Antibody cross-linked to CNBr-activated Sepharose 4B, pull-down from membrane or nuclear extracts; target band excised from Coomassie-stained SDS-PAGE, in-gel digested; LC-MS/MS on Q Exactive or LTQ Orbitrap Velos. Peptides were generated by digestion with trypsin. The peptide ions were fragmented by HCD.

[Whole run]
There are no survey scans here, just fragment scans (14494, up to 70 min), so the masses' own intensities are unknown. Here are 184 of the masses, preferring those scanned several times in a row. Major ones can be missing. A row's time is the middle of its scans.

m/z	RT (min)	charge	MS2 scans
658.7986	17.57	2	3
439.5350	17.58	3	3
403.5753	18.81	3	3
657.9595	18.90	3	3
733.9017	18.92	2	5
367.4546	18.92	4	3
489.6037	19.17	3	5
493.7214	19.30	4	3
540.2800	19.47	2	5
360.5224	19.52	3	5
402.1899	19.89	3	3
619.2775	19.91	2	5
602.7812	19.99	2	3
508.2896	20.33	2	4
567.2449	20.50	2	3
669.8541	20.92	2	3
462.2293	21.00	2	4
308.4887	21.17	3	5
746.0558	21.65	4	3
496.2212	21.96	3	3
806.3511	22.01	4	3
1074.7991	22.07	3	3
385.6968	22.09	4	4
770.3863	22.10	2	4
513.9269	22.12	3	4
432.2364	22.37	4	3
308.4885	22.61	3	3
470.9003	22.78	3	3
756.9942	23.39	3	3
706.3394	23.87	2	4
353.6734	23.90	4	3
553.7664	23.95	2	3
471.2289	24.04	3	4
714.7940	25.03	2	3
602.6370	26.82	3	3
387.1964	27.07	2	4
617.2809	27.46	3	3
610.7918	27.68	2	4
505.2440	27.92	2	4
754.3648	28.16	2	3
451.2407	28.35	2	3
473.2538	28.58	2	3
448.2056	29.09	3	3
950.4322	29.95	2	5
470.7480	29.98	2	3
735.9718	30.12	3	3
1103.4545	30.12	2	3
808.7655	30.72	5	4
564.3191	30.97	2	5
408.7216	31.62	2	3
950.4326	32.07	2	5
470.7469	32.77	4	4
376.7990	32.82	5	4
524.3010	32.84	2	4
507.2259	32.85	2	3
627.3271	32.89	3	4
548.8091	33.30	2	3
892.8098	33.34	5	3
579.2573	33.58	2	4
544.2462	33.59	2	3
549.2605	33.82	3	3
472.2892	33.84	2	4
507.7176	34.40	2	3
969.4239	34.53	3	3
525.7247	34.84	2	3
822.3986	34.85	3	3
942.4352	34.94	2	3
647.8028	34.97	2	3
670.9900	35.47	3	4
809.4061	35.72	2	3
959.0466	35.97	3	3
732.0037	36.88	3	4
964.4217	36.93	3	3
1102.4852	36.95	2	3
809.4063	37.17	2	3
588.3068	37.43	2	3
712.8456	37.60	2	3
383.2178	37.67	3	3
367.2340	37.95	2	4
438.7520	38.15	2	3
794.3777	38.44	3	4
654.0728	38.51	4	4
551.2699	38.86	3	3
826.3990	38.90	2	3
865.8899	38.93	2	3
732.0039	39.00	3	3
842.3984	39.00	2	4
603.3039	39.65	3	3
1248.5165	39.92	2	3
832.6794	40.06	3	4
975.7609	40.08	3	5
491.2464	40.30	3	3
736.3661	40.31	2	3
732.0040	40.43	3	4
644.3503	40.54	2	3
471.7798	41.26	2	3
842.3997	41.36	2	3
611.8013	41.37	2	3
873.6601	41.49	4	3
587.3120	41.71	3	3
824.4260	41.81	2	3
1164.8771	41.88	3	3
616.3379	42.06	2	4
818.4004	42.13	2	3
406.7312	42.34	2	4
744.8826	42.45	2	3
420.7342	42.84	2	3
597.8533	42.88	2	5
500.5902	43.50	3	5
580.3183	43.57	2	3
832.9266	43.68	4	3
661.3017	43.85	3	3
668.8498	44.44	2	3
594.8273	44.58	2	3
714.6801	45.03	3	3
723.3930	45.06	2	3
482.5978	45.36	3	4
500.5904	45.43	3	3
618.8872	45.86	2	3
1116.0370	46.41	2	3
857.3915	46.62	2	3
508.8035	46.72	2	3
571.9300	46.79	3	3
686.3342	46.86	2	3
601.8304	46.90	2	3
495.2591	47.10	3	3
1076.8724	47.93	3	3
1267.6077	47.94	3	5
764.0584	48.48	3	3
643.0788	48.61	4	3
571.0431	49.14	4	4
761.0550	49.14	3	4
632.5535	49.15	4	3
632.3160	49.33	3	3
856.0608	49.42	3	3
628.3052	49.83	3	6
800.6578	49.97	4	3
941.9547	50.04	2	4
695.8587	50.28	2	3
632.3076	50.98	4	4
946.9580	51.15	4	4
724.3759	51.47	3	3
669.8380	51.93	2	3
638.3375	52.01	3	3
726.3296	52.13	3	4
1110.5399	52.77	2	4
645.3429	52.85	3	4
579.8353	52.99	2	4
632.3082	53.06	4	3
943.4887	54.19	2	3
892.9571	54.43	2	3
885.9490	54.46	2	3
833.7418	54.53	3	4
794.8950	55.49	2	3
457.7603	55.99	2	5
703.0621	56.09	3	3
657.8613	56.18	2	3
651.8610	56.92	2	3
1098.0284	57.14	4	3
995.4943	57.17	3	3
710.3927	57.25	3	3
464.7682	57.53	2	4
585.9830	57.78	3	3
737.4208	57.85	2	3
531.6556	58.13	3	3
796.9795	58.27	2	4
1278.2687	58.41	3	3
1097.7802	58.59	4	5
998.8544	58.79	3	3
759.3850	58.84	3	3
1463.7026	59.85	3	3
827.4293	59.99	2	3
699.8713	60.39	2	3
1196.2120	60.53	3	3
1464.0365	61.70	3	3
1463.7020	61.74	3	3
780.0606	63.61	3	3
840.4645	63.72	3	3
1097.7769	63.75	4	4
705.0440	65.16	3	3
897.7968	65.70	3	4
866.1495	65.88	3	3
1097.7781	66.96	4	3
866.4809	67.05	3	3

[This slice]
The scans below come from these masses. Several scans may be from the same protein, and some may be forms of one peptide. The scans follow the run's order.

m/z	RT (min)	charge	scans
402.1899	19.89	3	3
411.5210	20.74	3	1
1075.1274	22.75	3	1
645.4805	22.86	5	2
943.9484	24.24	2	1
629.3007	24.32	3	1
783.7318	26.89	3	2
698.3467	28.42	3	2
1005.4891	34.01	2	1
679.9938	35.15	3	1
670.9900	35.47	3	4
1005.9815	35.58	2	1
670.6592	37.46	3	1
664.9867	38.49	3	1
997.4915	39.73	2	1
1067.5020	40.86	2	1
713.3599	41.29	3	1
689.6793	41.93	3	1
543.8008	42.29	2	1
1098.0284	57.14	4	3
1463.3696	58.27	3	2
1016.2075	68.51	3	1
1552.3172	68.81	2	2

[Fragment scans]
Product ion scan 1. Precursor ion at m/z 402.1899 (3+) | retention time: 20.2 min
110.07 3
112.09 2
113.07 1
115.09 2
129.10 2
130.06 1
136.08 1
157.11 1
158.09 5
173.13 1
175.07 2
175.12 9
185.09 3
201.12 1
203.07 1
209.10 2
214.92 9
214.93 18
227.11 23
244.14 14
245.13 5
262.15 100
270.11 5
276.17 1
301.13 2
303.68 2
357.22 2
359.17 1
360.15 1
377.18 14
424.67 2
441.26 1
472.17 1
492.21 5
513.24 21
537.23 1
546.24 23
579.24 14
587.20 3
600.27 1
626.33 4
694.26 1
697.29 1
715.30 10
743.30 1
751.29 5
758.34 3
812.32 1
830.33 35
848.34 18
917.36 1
Matches: {"ISRPGDSDDSR": "high, 99%"}
What each peak is:
- 262.15: y2
- 830.33: y8-18
- 546.24: y10^2+
- 848.34: y8
- 377.18: y3
- 244.14: y2-18
- 579.24: y5
- 175.12: y1
- 158.09: y1-17
- 245.13: y2-17
- 492.21: y4
- 270.11: int PGD
- 751.29: y7
- 626.33: b6
- 587.20: int PGDSDD
- 175.07: int DS-28
- 424.67: y8^2+
- 357.22: b3
- 112.09: imm. R-17
- 537.23: y10-18^2+
- 472.17: int PGDSD
- 157.11: y1-18
- 173.13: a2
- 359.17: y3-18
- 203.07: int DS
- 360.15: y3-17
- 694.26: y6
- 201.12: b2

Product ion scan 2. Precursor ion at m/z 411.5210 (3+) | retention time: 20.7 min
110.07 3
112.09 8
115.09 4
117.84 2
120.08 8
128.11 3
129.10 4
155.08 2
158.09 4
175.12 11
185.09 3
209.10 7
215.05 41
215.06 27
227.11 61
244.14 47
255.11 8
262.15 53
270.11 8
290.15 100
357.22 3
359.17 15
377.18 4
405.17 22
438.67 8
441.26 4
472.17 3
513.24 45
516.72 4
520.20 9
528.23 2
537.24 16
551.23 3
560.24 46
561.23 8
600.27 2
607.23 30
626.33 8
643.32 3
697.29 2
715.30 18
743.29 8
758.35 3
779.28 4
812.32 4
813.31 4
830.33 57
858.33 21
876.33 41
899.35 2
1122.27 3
Against scan 1, this peptide measures about 27.99 Da heavier. Shared peaks include that scan's b3, b6 and y1. Shifted by that mass: that scan's y2 to 290.15, y3 to 405.17, y4 to 520.20, y5 to 607.23, y7 to 779.28.
Matches: {"ISRPGDSDDS[Formyl]R": "fairly high, 85%"}
What each peak is:
- 290.15: y2
- 560.24: y10^2+
- 876.33: y8
- 607.23: y5
- 405.17: y3
- 858.33: y8-18
- 175.12: y1
- 520.20: y4
- 270.11: int PGD
- 112.09: imm. R-17
- 626.33: b6
- 438.67: y8^2+
- 158.09: y1-17
- 779.28: y7
- 516.72: y9^2+
- 551.23: y10-18^2+
- 357.22: b3

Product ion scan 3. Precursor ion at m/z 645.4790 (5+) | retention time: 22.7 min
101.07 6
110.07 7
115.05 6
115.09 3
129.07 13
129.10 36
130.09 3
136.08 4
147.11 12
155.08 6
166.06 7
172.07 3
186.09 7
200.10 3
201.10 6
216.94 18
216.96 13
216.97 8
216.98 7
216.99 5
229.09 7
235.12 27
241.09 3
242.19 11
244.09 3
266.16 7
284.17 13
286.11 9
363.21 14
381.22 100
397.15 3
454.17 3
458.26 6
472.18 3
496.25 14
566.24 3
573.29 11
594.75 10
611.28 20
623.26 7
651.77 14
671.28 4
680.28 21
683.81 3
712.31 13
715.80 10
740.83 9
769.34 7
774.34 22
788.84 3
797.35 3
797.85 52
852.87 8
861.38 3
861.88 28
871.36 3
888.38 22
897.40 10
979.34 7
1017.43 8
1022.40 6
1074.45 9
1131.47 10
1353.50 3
Matches: {"LKTDN[Deamidated]AGDQHGGGGGGGGGAGAAGGGGGGENYDDPHK": "fairly high, 95%"}
What each peak is:
- 381.22: y3
- 797.85: b19^2+
- 129.10: y1-18
- 861.88: b21^2+
- 235.12: int PH
- 888.38: y7
- 774.34: y6
- 680.28: y14^2+
- 611.28: y5
- 496.25: y4
- 363.21: y3-18
- 651.77: y13^2+
- 712.31: b16^2+
- 284.17: y2
- 129.07: int AG
- 147.11: y1
- 242.19: b2
- 573.29: b5
- 1131.47: y10
- 897.40: b22^2+
- 594.75: y11^2+
- 715.80: y15^2+
- 740.83: b17^2+
- 1074.45: y9
- 1017.43: y8
- 852.87: b21-18^2+
- 229.09: int GGGG
- 186.09: int GGA
- 266.16: y2-18
- 623.26: y12^2+
- 110.07: imm. H
- 769.34: b18^2+
- 458.26: b4
- 115.05: int GG
- 101.07: imm. Q
- 671.28: y14-18^2+
- 136.08: imm. Y
- 200.10: int AGA
- 172.07: int GGG
- 566.24: y10^2+
- 244.09: int DQ
- 130.09: y1-17
- 871.36: y7-17
- 683.81: b15^2+
- 788.84: b19-18^2+

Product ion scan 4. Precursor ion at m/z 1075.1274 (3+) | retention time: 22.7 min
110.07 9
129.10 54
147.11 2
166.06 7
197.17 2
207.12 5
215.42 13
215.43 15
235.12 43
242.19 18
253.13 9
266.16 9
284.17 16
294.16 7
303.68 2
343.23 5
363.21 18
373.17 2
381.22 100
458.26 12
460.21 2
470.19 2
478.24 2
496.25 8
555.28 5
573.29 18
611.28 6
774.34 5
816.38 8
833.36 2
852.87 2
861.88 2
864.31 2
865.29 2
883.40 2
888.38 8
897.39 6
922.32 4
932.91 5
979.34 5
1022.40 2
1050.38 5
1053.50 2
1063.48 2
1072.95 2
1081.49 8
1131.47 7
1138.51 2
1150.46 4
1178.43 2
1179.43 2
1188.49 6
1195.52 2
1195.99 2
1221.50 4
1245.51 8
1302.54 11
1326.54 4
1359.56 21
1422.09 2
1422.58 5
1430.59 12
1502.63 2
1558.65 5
Same neutral mass as scan 3, at another charge and at about the same time. Recurring here: scan 3's y1, y2, y3, y4, y5, y6, y7 and y10.
Matches: {"LKTDN[Deamidated]AGDQHGGGGGGGGGAGAAGGGGGGENYDDPHK": "high, 98%"}
What each peak is:
- 381.22: y3
- 129.10: y1-18
- 235.12: int PH
- 1359.56: y14
- 363.21: y3-18
- 573.29: b5
- 242.19: b2
- 284.17: y2
- 1430.59: y15
- 458.26: b4
- 1302.54: y13
- 110.07: imm. H
- 266.16: y2-18
- 888.38: y7
- 496.25: y4
- 1245.51: y12
- 816.38: b8
- 1081.49: b10
- 1131.47: y10
- 611.28: y5
- 897.39: b22^2+
- 1188.49: y11
- 207.12: int PH-28
- 774.34: y6
- 343.23: b3
- 1422.58: b34^2+ M+1
- 932.91: b23^2+
- 555.28: b5-18
- 1558.65: y17
- 147.11: y1
- 861.88: b21^2+
- 1195.99: y29-17^2+
- 1053.50: a10
- 833.36: b20^2+
- 1422.09: b34^2+
- 852.87: b21-18^2+
- 1138.51: b11
- 478.24: y4-18
- 460.21: int KTDN[Deamidated]
- 1063.48: b10-18

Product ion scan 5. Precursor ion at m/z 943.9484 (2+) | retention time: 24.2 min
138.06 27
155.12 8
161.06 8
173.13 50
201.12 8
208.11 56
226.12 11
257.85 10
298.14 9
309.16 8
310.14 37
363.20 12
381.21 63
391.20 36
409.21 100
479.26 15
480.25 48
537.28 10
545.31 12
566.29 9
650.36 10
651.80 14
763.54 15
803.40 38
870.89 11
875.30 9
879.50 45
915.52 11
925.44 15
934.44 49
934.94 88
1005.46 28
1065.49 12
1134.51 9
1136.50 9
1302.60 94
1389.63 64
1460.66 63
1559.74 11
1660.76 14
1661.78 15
Matches: {"QPTVASPAESDEENRQK via the M+1 peak": "high, 99%"}
What each peak is:
- 409.21: b4-17
- 1302.60: y11
- 934.94: prec-17^2+
- 1389.63: y12
- 1460.66: y13
- 208.11: b2-18
- 173.13: int TV-28
- 934.44: prec-18^2+
- 480.25: b5-17
- 803.40: y6
- 310.14: b3-17
- 1005.46: y8
- 479.26: b5-18
- 651.80: y11^2+
- 1660.76: y15
- 545.31: y4
- 1065.49: b11-18
- 1559.74: y14
- 226.12: b2
- 870.89: y16-17^2+
- 566.29: b6-18
- 1134.51: y9
- 298.14: int PAE
- 309.16: b3-18
- 201.12: int TV

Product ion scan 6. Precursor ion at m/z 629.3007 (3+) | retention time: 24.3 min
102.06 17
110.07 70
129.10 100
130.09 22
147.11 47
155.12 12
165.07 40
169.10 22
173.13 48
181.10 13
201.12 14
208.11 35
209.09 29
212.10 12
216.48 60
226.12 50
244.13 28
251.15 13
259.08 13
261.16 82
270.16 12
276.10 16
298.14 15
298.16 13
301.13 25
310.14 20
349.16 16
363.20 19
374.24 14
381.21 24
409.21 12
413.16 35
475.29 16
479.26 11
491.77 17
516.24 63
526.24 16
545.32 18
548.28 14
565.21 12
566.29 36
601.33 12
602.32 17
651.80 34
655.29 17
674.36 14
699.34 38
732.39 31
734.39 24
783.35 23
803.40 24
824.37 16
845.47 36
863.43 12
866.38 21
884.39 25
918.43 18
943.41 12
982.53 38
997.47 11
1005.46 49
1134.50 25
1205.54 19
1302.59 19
Matches: {"QPTVASPAESDEENRQK": "high, 99%"}
What each peak is:
- 129.10: y1-18
- 226.12: b2
- 1005.46: y8
- 147.11: y1
- 566.29: b6-18
- 208.11: b2-18
- 651.80: y11^2+
- 209.09: b2-17
- 1134.50: y9
- 803.40: y6
- 734.39: b8-18
- 130.09: y1-17
- 310.14: b3-17
- 1302.59: y11
- 1205.54: y10
- 545.32: y4
- 918.43: y7
- 102.06: imm. E
- 298.14: int PAE
- 674.36: y5
- 409.21: b4-17
- 863.43: b9-18
- 479.26: b5-18

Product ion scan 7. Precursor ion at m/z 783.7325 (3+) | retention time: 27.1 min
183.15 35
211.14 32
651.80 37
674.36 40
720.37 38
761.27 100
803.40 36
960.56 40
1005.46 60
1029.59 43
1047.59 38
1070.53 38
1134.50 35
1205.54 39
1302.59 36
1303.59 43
Compared with scan 6, this peptide measures about 463.30 Da heavier. The peaks in common include scan 6's y5, y6, y8, y9, y10, y11 and y11^2+.
Matches: {"LPPRQPTVASPAESDEENRQK": "fairly high, 90%"}
What each peak is:
- 1005.46: y8
- 1029.59: b10-18
- 1303.59: y11 M+1
- 674.36: y5
- 960.56: b9
- 1205.54: y10
- 1047.59: b10
- 651.80: y11^2+
- 803.40: y6
- 1302.59: y11
- 1134.50: y9
- 183.15: a2
- 211.14: b2

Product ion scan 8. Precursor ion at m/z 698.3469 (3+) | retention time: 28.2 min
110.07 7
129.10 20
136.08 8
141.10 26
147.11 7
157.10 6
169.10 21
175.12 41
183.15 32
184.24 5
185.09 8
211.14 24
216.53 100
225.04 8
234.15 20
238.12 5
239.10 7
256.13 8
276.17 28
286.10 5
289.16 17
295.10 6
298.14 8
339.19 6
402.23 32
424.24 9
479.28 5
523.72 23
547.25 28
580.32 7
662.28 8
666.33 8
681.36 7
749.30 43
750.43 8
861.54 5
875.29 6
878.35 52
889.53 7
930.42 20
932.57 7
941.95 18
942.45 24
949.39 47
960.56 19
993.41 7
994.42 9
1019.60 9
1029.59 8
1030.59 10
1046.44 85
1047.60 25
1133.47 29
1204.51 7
Relative to scan 7, this peptide measures about 256.16 Da lighter. The peaks in common include scan 7's b2, b9 and b10. Shifted by that mass: that scan's y6 to 547.25 (y4 here), y8 to 749.30 (y6 here), y9 to 878.35 (y7 here), y10 to 949.39 (y8 here), y11 to 1046.44 (y9 here).
Matches: {"LPPRQPTVASPAESDEENR": "high, 99%"}
What each peak is:
- 1046.44: y9
- 878.35: y7
- 949.39: y8
- 749.30: y6
- 175.12: y1
- 183.15: a2
- 1133.47: y10
- 547.25: y4
- 141.10: int PA-28
- 1047.60: b10
- 942.45: y17^2+ M+1
- 211.14: b2
- 523.72: y9^2+
- 169.10: int PA
- 960.56: b9
- 941.95: y17^2+
- 289.16: y2
- 1030.59: b10-18 M+1
- 1019.60: a10
- 185.09: int SP
- 1029.59: b10-18
- 256.13: int ASP
- 298.14: int PAE
- 662.28: y5
- 889.53: b8
- 580.32: int PRQPT
- 1204.51: y11
- 932.57: a9
- 157.10: int SP-28
- 238.12: int ASP-18
- 479.28: int PPRQ

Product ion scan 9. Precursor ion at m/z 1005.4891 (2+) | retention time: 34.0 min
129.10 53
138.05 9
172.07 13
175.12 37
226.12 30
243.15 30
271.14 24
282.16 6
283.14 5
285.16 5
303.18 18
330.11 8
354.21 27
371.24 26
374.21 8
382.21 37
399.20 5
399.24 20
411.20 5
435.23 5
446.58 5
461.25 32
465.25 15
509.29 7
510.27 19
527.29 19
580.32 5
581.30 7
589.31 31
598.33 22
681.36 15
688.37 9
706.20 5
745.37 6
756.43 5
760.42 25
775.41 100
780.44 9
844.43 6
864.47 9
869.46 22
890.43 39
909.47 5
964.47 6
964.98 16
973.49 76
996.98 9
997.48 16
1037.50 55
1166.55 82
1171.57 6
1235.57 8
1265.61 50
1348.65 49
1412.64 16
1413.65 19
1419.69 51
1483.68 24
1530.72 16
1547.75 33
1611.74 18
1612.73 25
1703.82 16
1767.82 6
Matches: {"KNGVQAM[Oxidation]VEFDSVQSAQR": "high, 99%"}
What each peak is:
- 775.41: y7
- 1166.55: y10
- 973.49: prec-64^2+
- 1037.50: y9
- 1419.69: y13-64
- 1265.61: y11
- 1348.65: y12-64
- 890.43: y8
- 382.21: b4-17
- 175.12: y1
- 1547.75: y14-64
- 461.25: y4
- 589.31: y5
- 243.15: b2
- 226.12: b2-17
- 371.24: a4
- 1612.73: y14 M+1
- 1483.68: y13
- 271.14: int NGV
- 598.33: b6
- 399.24: b4
- 510.27: b5-17
- 527.29: b5
- 1413.65: y12 M+1
- 1611.74: y14
- 303.18: y2
- 1412.64: y12
- 1703.82: y16-64
- 997.48: prec-17^2+ M+1
- 172.07: int NG
- 780.44: b8-64
- 688.37: y6
- 996.98: prec-17^2+
- 374.21: y3
- 1235.57: b11
- 509.29: b5-18
- 581.30: b6-17
- 844.43: b8
- 1171.57: b11-64
- 282.16: b3-18
- 745.37: b7
- 1767.82: y16
- 399.20: int NGVQ
- 283.14: b3-17
- 285.16: int GVQ
- 909.47: b9-64
- 580.32: b6-18

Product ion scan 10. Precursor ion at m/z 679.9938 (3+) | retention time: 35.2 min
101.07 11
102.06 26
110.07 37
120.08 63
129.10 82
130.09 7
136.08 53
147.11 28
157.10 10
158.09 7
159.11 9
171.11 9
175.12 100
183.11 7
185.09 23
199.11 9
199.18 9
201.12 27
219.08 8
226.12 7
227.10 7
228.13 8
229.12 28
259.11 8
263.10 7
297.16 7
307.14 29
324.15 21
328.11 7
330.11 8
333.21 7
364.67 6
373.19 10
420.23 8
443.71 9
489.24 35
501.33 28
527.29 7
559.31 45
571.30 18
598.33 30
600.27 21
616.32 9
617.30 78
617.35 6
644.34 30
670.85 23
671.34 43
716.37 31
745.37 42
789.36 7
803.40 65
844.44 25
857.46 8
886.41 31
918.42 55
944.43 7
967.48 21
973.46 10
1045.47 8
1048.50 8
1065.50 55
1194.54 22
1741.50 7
Against scan 9, this peptide measures about 28.00 Da heavier. The peaks in common include scan 9's b5, b6, b7, b8 and y1. Shifted by that mass: scan 9's y4 to 489.24, y5 to 617.30, y6 to 716.37, y7 to 803.40, y8 to 918.42.
Matches: {"KNGVQAM[Oxidation]VEFDSVQS[Formyl]AQR": "fairly high, 85%"}
What each peak is:
- 175.12: y1
- 129.10: int GV-28
- 617.30: y5
- 803.40: y7
- 120.08: imm. F
- 918.42: y8
- 1065.50: y9
- 745.37: b7
- 489.24: y4
- 716.37: y6
- 598.33: b6
- 229.12: int VE
- 201.12: int VE-28
- 102.06: imm. E
- 844.44: b8
- 1194.54: y10
- 600.27: y5-17
- 101.07: imm. Q
- 157.10: int GV
- 373.19: b7^2+
- 219.08: int AM[Oxidation]
- 228.13: int VQ
- 226.12: b2-17
- 527.29: b5
- 263.10: int FD
- 158.09: y1-17
- 364.67: b7-17^2+

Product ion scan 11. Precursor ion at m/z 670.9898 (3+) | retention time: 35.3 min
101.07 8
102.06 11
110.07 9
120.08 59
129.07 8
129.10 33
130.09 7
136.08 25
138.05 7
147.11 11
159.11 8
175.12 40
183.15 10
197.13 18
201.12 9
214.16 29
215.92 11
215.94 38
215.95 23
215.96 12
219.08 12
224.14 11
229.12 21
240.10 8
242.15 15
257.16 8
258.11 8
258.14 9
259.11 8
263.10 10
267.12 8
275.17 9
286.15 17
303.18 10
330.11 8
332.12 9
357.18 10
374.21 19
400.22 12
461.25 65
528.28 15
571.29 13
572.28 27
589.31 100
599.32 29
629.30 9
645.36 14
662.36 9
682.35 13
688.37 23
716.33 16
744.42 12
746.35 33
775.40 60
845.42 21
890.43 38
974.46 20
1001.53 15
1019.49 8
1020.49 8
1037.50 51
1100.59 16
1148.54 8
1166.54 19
Against scan 9, this peptide measures about 0.98 Da heavier. Recurring here: scan 9's y3, y4, y5, y6, y7, y8, y9 and y10. Shifted by that mass: scan 9's b4 to 400.22, b5 to 528.28, b6 to 599.32, b7 to 746.35, b8 to 845.42.
Matches: {"KN[Deamidated]GVQAM[Oxidation]VEFDSVQSAQR": "fairly high, 95%"}
What each peak is:
- 589.31: y5
- 461.25: y4
- 775.40: y7
- 120.08: imm. F
- 1037.50: y9
- 175.12: y1
- 890.43: y8
- 746.35: b7
- 599.32: b6
- 572.28: y5-17
- 688.37: y6
- 845.42: b8
- 229.12: int VE
- 974.46: b9
- 374.21: y3
- 1166.54: y10
- 286.15: y2-17
- 528.28: b5
- 571.29: y5-18
- 682.35: b7-64
- 400.22: b4
- 219.08: int AM[Oxidation]
- 102.06: imm. E
- 263.10: int FD
- 303.18: y2
- 201.12: int VE-28
- 101.07: imm. Q
- 1020.49: y9-18 M+1
- 1019.49: y9-18
- 1148.54: y10-18

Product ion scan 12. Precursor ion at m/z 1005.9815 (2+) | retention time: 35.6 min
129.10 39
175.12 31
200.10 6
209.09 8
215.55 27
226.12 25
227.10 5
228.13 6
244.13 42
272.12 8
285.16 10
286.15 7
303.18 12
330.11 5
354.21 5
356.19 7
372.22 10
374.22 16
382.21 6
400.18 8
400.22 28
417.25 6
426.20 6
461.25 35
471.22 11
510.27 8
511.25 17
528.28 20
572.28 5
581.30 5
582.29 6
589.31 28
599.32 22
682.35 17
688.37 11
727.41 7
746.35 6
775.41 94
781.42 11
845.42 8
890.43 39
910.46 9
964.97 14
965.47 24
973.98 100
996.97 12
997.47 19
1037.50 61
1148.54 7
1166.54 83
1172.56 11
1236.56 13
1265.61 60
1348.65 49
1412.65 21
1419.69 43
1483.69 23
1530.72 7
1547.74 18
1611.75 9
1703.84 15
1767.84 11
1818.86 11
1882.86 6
The same neutral mass as scan 11, at another charge and at about the same time. Shared peaks include scan 11's y3, y4, y5, y6, y7, y8, y9 and y10.
Matches: {"KN[Deamidated]GVQAM[Oxidation]VEFDSVQSAQR": "high, 99%"}
What each peak is:
- 973.98: prec-64^2+
- 775.41: y7
- 1166.54: y10
- 1037.50: y9
- 1265.61: y11
- 1348.65: y12-64
- 1419.69: y13-64
- 244.13: b2
- 890.43: y8
- 461.25: y4
- 175.12: y1
- 589.31: y5
- 400.22: b4
- 226.12: b2-18
- 1483.69: y13
- 599.32: b6
- 1412.65: y12
- 528.28: b5
- 997.47: prec-17^2+
- 1547.74: y14-64
- 511.25: b5-17
- 682.35: b7-64
- 374.22: y3
- 1703.84: y16-64
- 1236.56: b11
- 996.97: prec-18^2+
- 303.18: y2
- 688.37: y6
- 1818.86: y17-64
- 781.42: b8-64
- 1767.84: y16
- 1172.56: b11-64
- 285.16: int GVQ
- 372.22: a4
- 1611.75: y14
- 910.46: b9-64
- 272.12: int N[Deamidated]GV
- 400.18: int N[Deamidated]GVQ
- 845.42: b8
- 510.27: b5-18
- 286.15: y2-17
- 356.19: int GVQA
- 1148.54: y10-18
- 200.10: int QA
- 1882.86: y17
- 746.35: b7
- 382.21: b4-18
- 582.29: b6-17
- 228.13: int VQ
- 581.30: b6-18
- 572.28: y5-17
- 227.10: b2-17

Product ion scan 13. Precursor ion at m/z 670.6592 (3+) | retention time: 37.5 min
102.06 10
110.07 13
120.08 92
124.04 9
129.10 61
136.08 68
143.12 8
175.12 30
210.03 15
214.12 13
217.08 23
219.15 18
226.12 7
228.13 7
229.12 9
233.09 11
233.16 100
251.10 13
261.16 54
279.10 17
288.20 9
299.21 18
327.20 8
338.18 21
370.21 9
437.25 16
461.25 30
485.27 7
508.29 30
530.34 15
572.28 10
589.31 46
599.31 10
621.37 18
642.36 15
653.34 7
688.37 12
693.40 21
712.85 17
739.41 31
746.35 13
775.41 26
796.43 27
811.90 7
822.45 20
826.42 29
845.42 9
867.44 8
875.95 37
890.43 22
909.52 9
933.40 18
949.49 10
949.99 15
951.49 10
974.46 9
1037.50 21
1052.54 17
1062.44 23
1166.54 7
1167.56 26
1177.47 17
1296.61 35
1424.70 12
Same neutral mass as scan 9, at another charge, but 3 min later. Recurring here: that scan's y1, y4, y5, y6, y7, y8, y9 and y10.
Matches: {"KNGVQAM[Oxidation]VEFDSVQSAQR": "fairly high, 90%"}
What each peak is:
- 120.08: imm. F
- 589.31: y5
- 461.25: y4
- 175.12: y1
- 826.42: b8-18
- 775.41: y7
- 890.43: y8
- 1037.50: y9
- 688.37: y6
- 572.28: y5-17
- 102.06: imm. E
- 226.12: b2-17
- 1166.54: y10
Further peaks fit a co-eluting peptide: GM[Oxidation]QGPPPQGSM[Oxidation]LGPPQELR (3+), giving y2 288.20, y5 642.36, y6 739.41, y7 796.43, y8 909.52

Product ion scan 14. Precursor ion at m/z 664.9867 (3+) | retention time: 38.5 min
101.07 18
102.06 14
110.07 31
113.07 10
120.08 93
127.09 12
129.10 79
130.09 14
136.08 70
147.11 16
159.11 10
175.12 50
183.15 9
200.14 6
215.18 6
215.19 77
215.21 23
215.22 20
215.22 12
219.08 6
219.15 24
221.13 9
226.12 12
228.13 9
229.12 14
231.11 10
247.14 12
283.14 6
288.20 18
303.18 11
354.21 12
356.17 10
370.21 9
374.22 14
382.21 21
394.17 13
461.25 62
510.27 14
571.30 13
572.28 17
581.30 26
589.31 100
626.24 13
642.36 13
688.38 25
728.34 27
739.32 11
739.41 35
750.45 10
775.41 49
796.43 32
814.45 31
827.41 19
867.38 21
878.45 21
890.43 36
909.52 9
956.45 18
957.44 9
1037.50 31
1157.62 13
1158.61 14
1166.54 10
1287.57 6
Relative to scan 13, this peptide measures about 17.02 Da lighter. Recurring here: scan 13's y1, y4, y5, y6, y7, y8, y9 and y10.
Matches: {"KN[Ammonia-loss]GVQAM[Oxidation]VEFDSVQSAQR": "low, 60%", "KNGVQ[Ammonia-loss]AM[Oxidation]VEFDSVQSAQR": "very low, 10%"}
Same sequence; the site is what is uncertain.
What each peak is for the first candidate:
- 589.31: y5
- 120.08: imm. F
- 461.25: y4
- 175.12: y1
- 775.41: y7
- 890.43: y8
- 1037.50: y9
- 728.34: b7
- 581.30: b6
- 688.38: y6
- 382.21: b4
- 827.41: b8
- 956.45: b9
- 101.07: imm. Q
- 572.28: y5-17
- 229.12: int VE
- 510.27: b5
- 102.06: imm. E
- 374.22: y3
- 571.30: y5-18
- 354.21: a4
- 226.12: b2
- 303.18: y2
- 1166.54: y10
- 228.13: int VQ
- 219.08: int AM[Oxidation]
- 1287.57: b12-18
- 283.14: b3
- 200.14: int VQ-28

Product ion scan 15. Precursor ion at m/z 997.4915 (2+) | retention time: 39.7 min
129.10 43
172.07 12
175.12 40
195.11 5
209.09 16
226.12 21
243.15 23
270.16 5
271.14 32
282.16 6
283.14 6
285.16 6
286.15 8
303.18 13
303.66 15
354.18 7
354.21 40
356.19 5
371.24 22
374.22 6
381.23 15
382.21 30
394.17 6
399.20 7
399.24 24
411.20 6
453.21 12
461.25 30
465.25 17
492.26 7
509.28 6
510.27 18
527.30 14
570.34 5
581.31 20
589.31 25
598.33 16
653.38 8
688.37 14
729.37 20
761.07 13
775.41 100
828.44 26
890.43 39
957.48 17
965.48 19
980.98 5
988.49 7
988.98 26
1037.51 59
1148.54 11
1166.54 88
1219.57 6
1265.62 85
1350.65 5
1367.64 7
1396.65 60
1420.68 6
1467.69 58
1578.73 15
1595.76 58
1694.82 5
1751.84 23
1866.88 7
Against scan 13, the neutral mass is about 15.99 Da lighter. Recurring here: that scan's y1, y4, y5, y6, y7, y8, y9 and y10.
Matches: {"KNGVQAMVEFDSVQSAQR": "high, 99%"}
What each peak is:
- 775.41: y7
- 1166.54: y10
- 1265.62: y11
- 1396.65: y12
- 1037.51: y9
- 1595.76: y14
- 1467.69: y13
- 175.12: y1
- 890.43: y8
- 271.14: int NGV
- 461.25: y4
- 382.21: b4-17
- 988.98: prec-17^2+
- 828.44: b8
- 589.31: y5
- 399.24: b4
- 1751.84: y16
- 243.15: b2
- 371.24: a4
- 226.12: b2-17
- 581.31: b6-17
- 729.37: b7
- 510.27: b5-17
- 957.48: b9
- 598.33: b6
- 381.23: b4-18
- 1578.73: y14-17
- 527.30: b5
- 688.37: y6
- 303.18: y2
- 172.07: int NG
- 1148.54: y10-18
- 286.15: y2-17
- 399.20: int NGVQ
- 988.49: prec-18^2+
- 509.28: b5-18
- 374.22: y3
- 283.14: b3-17
- 285.16: int GVQ
- 1219.57: b11
- 282.16: b3-18
- 1694.82: y15
- 356.19: int GVQA
- 570.34: a6

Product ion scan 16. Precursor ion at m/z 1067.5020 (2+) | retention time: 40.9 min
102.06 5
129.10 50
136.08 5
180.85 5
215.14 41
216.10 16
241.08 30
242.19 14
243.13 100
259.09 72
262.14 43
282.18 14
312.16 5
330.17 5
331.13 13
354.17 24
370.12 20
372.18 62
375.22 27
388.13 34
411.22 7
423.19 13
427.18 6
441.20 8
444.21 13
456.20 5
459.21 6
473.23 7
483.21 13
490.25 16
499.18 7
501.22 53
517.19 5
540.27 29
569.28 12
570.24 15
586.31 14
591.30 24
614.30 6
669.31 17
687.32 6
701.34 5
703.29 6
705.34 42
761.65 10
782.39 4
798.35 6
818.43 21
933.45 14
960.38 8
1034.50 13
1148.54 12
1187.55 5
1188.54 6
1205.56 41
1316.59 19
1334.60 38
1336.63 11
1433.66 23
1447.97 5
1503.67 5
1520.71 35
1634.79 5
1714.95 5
Matches: {"LEEELSVEGNTDINTDLKD": "high, 99%"}
What each peak is:
- 243.13: b2
- 259.09: int EE
- 372.18: b3
- 501.22: b4
- 262.14: y2
- 705.34: y6
- 215.14: a2
- 1205.56: y11
- 1334.60: y12
- 1520.71: y14
- 388.13: int EEE
- 241.08: int EE-18
- 375.22: y3
- 591.30: y5
- 354.17: b3-18
- 1433.66: y13
- 818.43: y7
- 370.12: int EEE-18
- 1316.59: b12
- 490.25: y4
- 216.10: int NT
- 586.31: a5
- 933.45: y8
- 242.19: int LK
- 483.21: b4-18
- 444.21: int NTDI
- 1034.50: y9
- 331.13: int NTD
- 1148.54: y10
- 473.23: y4-17
- 614.30: b5
- 1188.54: y11-17
- 459.21: int EELS
- 102.06: imm. E
- 330.17: int ELS
- 312.16: int ELS-18
- 701.34: b6
- 1187.55: y11-18
- 1503.67: y14-17
- 782.39: b7-18

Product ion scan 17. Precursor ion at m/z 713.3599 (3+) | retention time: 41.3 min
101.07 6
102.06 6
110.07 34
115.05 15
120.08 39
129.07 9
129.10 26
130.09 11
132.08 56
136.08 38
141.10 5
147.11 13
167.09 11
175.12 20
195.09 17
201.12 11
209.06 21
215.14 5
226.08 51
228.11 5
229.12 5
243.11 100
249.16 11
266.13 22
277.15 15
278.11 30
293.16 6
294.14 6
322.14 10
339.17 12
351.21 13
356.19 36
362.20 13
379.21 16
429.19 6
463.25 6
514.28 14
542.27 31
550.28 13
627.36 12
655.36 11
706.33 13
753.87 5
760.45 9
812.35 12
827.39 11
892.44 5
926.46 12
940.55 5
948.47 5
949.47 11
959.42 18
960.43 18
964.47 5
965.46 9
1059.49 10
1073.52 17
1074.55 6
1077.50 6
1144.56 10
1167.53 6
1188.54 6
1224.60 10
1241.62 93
Matches: {"NQIYIAGHPAFVNYSTSQK": "high, 99%"}
What each peak is:
- 243.11: b2
- 1241.62: y11
- 226.08: b2-17
- 120.08: imm. F
- 136.08: imm. Y
- 356.19: b3
- 110.07: imm. H
- 278.11: int NY
- 129.10: y1-18
- 266.13: int AGH
- 195.09: int GH
- 1073.52: y9
- 379.21: int IAGH
- 277.15: int IY
- 550.28: y5
- 362.20: y3
- 147.11: y1
- 926.46: y8
- 339.17: b3-17
- 827.39: y7
- 167.09: int GH-28
- 249.16: int IY-28
- 130.09: y1-17
- 1144.56: y10
- 1224.60: y11-17
- 129.07: int AG
- 463.25: y4
- 101.07: imm. Q
- 753.87: y14^2+

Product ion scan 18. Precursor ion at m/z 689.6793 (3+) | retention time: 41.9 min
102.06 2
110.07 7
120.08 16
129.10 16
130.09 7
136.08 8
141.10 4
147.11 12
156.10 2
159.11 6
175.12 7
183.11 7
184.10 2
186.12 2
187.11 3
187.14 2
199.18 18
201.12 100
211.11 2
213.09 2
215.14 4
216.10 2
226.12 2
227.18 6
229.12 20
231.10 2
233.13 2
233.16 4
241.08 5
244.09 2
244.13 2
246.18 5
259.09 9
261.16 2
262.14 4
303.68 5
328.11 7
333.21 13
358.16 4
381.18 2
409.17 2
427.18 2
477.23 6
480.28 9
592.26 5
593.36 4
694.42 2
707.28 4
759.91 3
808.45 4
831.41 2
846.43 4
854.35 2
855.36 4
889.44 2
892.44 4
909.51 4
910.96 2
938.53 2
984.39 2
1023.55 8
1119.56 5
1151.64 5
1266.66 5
Matches: {"DLEESVQDKNTNTLFSVK": "high, 99%"}
What each peak is:
- 201.12: a2
- 229.12: b2
- 120.08: imm. F
- 129.10: y1-18
- 333.21: y3
- 147.11: y1
- 259.09: int EE
- 480.28: y4
- 1023.55: y9
- 130.09: y1-17
- 159.11: int SV-28
- 241.08: int EE-18
- 1151.64: y10
- 246.18: y2
- 1266.66: y11
- 215.14: int TL
- 358.16: b3
- 233.16: int LF-28
- 808.45: y7
- 593.36: y5
- 846.43: y15-18^2+
- 909.51: y8
- 187.11: int SV
- 244.09: int QD
- 102.06: imm. E
- 244.13: int DK
- 694.42: y6
- 211.11: b2-18
- 910.96: y16-18^2+
- 187.14: int TL-28
- 231.10: int EE-28
- 216.10: int NT
- 261.16: int LF

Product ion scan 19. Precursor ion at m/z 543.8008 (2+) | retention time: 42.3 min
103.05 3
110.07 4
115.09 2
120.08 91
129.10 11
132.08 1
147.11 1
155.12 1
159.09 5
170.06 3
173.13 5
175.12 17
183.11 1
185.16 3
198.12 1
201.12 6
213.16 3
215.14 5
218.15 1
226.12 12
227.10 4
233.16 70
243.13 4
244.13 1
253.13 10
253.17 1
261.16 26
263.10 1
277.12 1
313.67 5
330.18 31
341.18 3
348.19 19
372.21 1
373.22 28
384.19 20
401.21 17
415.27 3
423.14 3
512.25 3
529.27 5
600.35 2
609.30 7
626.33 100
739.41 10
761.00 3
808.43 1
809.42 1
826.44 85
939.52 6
Matches: {"FLSLPQPER": "high, 99%"}
What each peak is:
- 626.33: y5
- 120.08: imm. F
- 826.44: y7
- 233.16: a2
- 330.18: b3-18
- 261.16: b2
- 384.19: y3-17
- 348.19: b3
- 401.21: y3
- 175.12: y1
- 226.12: int PQ
- 739.41: y6
- 609.30: y5-17
- 939.52: y8
- 201.12: int LS
- 173.13: int LS-28
- 313.67: y5^2+
- 529.27: y4
- 227.10: int PE
- 512.25: y4-17
- 809.42: y7-17
- 198.12: int PQ-28
- 183.11: int LS-18
- 808.43: y7-18

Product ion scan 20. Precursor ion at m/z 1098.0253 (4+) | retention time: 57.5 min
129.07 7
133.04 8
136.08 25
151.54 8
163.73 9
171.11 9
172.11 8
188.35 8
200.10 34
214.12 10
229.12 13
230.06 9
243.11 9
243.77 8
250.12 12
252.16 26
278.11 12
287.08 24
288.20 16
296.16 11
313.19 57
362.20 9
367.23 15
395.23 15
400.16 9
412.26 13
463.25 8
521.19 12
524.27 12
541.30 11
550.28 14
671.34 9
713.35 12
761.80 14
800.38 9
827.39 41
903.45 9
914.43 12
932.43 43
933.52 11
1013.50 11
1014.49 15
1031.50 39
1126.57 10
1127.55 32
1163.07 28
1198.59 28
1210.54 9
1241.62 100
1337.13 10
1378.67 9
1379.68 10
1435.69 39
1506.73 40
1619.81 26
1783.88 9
Against scan 17, this peptide measures about 2251.01 Da heavier. Shared peaks include that scan's y3, y4, y5, y7 and y11.
Matches: {"QALVEFEDVLGAC[Carbamidomethyl]NAVNYAADN[Deamidated]QIYIAGHPAFVNYSTSQK": "medium, 80%", "QALVEFEDVLGAC[Carbamidomethyl]NAVNYAADNQ[Deamidated]IYIAGHPAFVNYSTSQK": "very low, 10%"}
Same sequence; the site is what is uncertain.
What each peak is for the first candidate:
- 1241.62: y11
- 313.19: b3
- 932.43: b8
- 827.39: y7
- 1506.73: y14
- 1435.69: y13
- 1031.50: b9
- 200.10: b2
- 1127.55: y20^2+
- 1163.07: y21^2+
- 1198.59: y22^2+
- 1619.81: y15
- 136.08: imm. Y
- 1014.49: b9-17
- 395.23: b4-17
- 550.28: y5
- 229.12: int VE
- 412.26: b4
- 524.27: b5-17
- 713.35: y6
- 278.11: int NY
- 914.43: b8-18
- 521.19: int EFED
- 250.12: int NY-28
- 541.30: b5
- 296.16: b3-17
- 1013.50: b9-18
- 1337.13: y24^2+
- 214.12: int VN
- 1379.68: y12 M+1
- 1126.57: b10-18
- 800.38: b7-17
- 171.11: int LG
- 671.34: b6-17
- 1378.67: y12
- 362.20: y3
- 463.25: y4
- 172.11: a2
- 133.04: imm. C(cam)
- 129.07: int GA

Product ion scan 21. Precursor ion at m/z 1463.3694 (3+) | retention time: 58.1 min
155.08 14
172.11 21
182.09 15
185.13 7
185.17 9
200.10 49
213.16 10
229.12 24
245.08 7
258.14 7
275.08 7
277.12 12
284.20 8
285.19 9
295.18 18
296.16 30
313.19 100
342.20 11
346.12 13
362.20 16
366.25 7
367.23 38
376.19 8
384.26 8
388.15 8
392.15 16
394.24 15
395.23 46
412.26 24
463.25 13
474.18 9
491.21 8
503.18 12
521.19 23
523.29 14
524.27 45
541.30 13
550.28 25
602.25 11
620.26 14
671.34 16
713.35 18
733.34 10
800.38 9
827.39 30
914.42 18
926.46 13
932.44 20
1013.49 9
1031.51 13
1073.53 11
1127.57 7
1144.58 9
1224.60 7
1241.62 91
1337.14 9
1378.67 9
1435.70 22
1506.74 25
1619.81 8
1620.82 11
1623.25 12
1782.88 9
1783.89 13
Compared with scan 17, this peptide measures about 2250.03 Da heavier. Shared peaks include scan 17's y3, y4, y5, y7, y8, y9 and y11.
Matches: {"QALVEFEDVLGAC[Carbamidomethyl]NAVNYAADNQIYIAGHPAFVNYSTSQK": "high, 99%"}
What each peak is:
- 313.19: b3
- 1241.62: y11
- 200.10: b2
- 395.23: b4-17
- 524.27: b5-17
- 296.16: b3-17
- 827.39: y7
- 1506.74: y14
- 550.28: y5
- 412.26: b4
- 229.12: int VE
- 521.19: int EFED
- 1435.70: y13
- 172.11: a2
- 932.44: b8
- 713.35: y6
- 914.42: b8-18
- 295.18: b3-18
- 362.20: y3
- 392.15: int FED
- 671.34: b6-17
- 182.09: b2-18
- 394.24: b4-18
- 523.29: b5-18
- 541.30: b5
- 1783.89: y16 M+1
- 346.12: int AC[Carbamidomethyl]N
- 926.46: y8
- 1031.51: b9
- 463.25: y4
- 277.12: int EF
- 1073.53: y9
- 342.20: int LVE
- 1620.82: y15 M+1
- 213.16: int LV
- 1378.67: y12
- 1144.58: b10
- 185.17: int LV-28
- 800.38: b7-17
- 1013.49: b9-18
- 285.19: a3
- 1782.88: y16
- 376.19: int VEF
- 384.26: a4
- 491.21: int FEDV
- 1619.81: y15
- 284.20: int ALV
- 1127.57: b10-17
- 185.13: int AL
- 275.08: int C[Carbamidomethyl]N
- 245.08: int ED
- 1224.60: y11-17
- 258.14: y2-17

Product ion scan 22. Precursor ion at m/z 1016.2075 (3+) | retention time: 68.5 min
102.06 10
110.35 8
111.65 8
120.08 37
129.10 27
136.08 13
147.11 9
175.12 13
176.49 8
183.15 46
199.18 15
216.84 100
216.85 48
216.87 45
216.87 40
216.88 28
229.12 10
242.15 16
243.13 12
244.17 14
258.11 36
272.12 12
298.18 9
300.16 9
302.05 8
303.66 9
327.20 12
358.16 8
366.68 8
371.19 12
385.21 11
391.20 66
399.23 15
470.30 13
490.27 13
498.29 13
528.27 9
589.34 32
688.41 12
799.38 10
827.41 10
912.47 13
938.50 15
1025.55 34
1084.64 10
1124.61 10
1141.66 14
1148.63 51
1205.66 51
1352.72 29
Matches: {"LIDGVVEADLVEALQEFGPISYVVVM[Oxidation]PK": "high, 98%"}
What each peak is:
- 391.20: y3
- 1205.66: y11
- 1148.63: y10
- 120.08: imm. F
- 258.11: int QE
- 1025.55: b10
- 589.34: y5
- 1352.72: y12
- 129.10: y1-18
- 242.15: int LQ
- 199.18: a2
- 938.50: y8
- 399.23: b4
- 1141.66: y11-64
- 244.17: y2
- 470.30: a5
- 136.08: imm. Y
- 498.29: b5
- 490.27: y4
- 912.47: b9
- 327.20: y3-64
- 688.41: y6
- 272.12: int DGV
- 371.19: int LQE
- 385.21: int IDGV
- 229.12: int ID
- 1124.61: b11
- 1084.64: y10-64
- 102.06: imm. E
- 300.16: int VEA
- 298.18: int PIS
- 147.11: y1

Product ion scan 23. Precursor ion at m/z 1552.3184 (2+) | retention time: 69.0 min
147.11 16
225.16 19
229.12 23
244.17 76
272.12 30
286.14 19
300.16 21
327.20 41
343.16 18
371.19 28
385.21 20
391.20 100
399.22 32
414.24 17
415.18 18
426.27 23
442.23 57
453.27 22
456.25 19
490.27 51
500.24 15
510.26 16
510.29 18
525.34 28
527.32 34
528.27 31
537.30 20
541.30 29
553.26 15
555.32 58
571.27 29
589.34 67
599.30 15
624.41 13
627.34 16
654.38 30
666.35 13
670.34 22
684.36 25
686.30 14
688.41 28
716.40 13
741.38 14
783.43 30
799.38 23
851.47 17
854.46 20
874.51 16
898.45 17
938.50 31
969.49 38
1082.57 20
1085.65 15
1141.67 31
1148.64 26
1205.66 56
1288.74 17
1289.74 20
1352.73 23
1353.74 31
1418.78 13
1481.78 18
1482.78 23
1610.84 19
Compared with scan 22, this peptide measures about 57.02 Da heavier. The peaks in common include that scan's y3, y4, y5, y6, y8, y10, y11 and y12. Shifted by that mass: that scan's b4 to 456.25 (b5 here), b5 to 555.32 (b6 here), b9 to 969.49 (b10 here), b10 to 1082.57 (b11 here).
Matches: {"GLIDGVVEADLVEALQEFGPISYVVVM[Oxidation]PK": "high, 99%"}
What each peak is:
- 391.20: y3
- 244.17: y2
- 589.34: y5
- 555.32: b6
- 442.23: int EALQ
- 1205.66: y11
- 490.27: y4
- 327.20: y3-64
- 969.49: b10
- 527.32: a6
- 399.22: b4
- 938.50: y8
- 1141.67: y11-64
- 1353.74: y12 M+1
- 783.43: b8
- 272.12: int DGV
- 654.38: b7
- 688.41: y6
- 371.19: int LQE
- 525.34: y5-64
- 1148.64: y10
- 229.12: int ID
- 426.27: y4-64
- 1352.73: y12
- 1482.78: y13 M+1
- 300.16: int VEA
- 1289.74: y12-64 M+1
- 385.21: int IDGV
- 1082.57: b11
- 854.46: b9
- 537.30: b6-18
- 456.25: b5
- 286.14: int IDG
- 1481.78: y13
- 415.18: int VEAD
- 851.47: y7
- 1288.74: y12-64
- 874.51: y8-64
- 147.11: y1
- 624.41: y6-64

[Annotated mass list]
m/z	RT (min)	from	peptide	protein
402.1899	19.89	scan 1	ISRPGDSDDSR	HNRNPL
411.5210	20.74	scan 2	ISRPGDSDDS[Formyl]R	HNRNPL
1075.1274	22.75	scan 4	LKTDN[Deamidated]AGDQHGGGGGGGGGAGAAGGGGGGENYDDPHK	HNRNPL
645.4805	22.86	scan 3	LKTDN[Deamidated]AGDQHGGGGGGGGGAGAAGGGGGGENYDDPHK	HNRNPL
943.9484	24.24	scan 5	QPTVASPAESDEENRQK via the M+1 peak	SATB1
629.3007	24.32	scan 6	QPTVASPAESDEENRQK	SATB1
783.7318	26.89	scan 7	LPPRQPTVASPAESDEENRQK	SATB1
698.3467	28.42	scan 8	LPPRQPTVASPAESDEENR	SATB1
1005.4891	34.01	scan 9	KNGVQAM[Oxidation]VEFDSVQSAQR	HNRNPL
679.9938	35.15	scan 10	KNGVQAM[Oxidation]VEFDSVQS[Formyl]AQR	HNRNPL
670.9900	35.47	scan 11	KN[Deamidated]GVQAM[Oxidation]VEFDSVQSAQR	HNRNPL
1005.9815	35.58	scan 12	KN[Deamidated]GVQAM[Oxidation]VEFDSVQSAQR	HNRNPL
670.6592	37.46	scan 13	KNGVQAM[Oxidation]VEFDSVQSAQR	HNRNPL
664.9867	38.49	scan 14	KN[Ammonia-loss]GVQAM[Oxidation]VEFDSVQSAQR (uncertain)	HNRNPL, if the peptide is right
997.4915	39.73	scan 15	KNGVQAMVEFDSVQSAQR	HNRNPL
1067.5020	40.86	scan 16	LEEELSVEGNTDINTDLKD	SATB1
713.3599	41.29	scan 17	NQIYIAGHPAFVNYSTSQK	HNRNPL
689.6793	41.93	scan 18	DLEESVQDKNTNTLFSVK	SATB1
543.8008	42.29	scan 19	FLSLPQPER	SATB1
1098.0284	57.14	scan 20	QALVEFEDVLGAC[Carbamidomethyl]NAVNYAADN[Deamidated]QIYIAGHPAFVNYSTSQK (site uncertain)	HNRNPL
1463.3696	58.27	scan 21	QALVEFEDVLGAC[Carbamidomethyl]NAVNYAADNQIYIAGHPAFVNYSTSQK	HNRNPL
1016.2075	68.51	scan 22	LIDGVVEADLVEALQEFGPISYVVVM[Oxidation]PK	HNRNPL
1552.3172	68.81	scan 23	GLIDGVVEADLVEALQEFGPISYVVVM[Oxidation]PK	HNRNPL

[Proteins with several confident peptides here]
- Scans 1, 2, 3, 4, 9, 10, 11, 12, 13, 15, 17, 20, 21, 22 and 23: 7 peptides of Heterogeneous nuclear ribonucleoprotein L (HNRNPL, P14866, Homo sapiens). These scans cover residues 61-97, 108-136, 139-189 and 229-246 of its 589 residues. Scan 14 may belong here too.
- Scans 5, 6, 7, 8, 16, 18 and 19: 6 peptides of DNA-binding protein SATB1 (SATB1, Q01826, Homo sapiens). These scans cover residues 555-563, 624-644 and 727-763 of its 763 residues.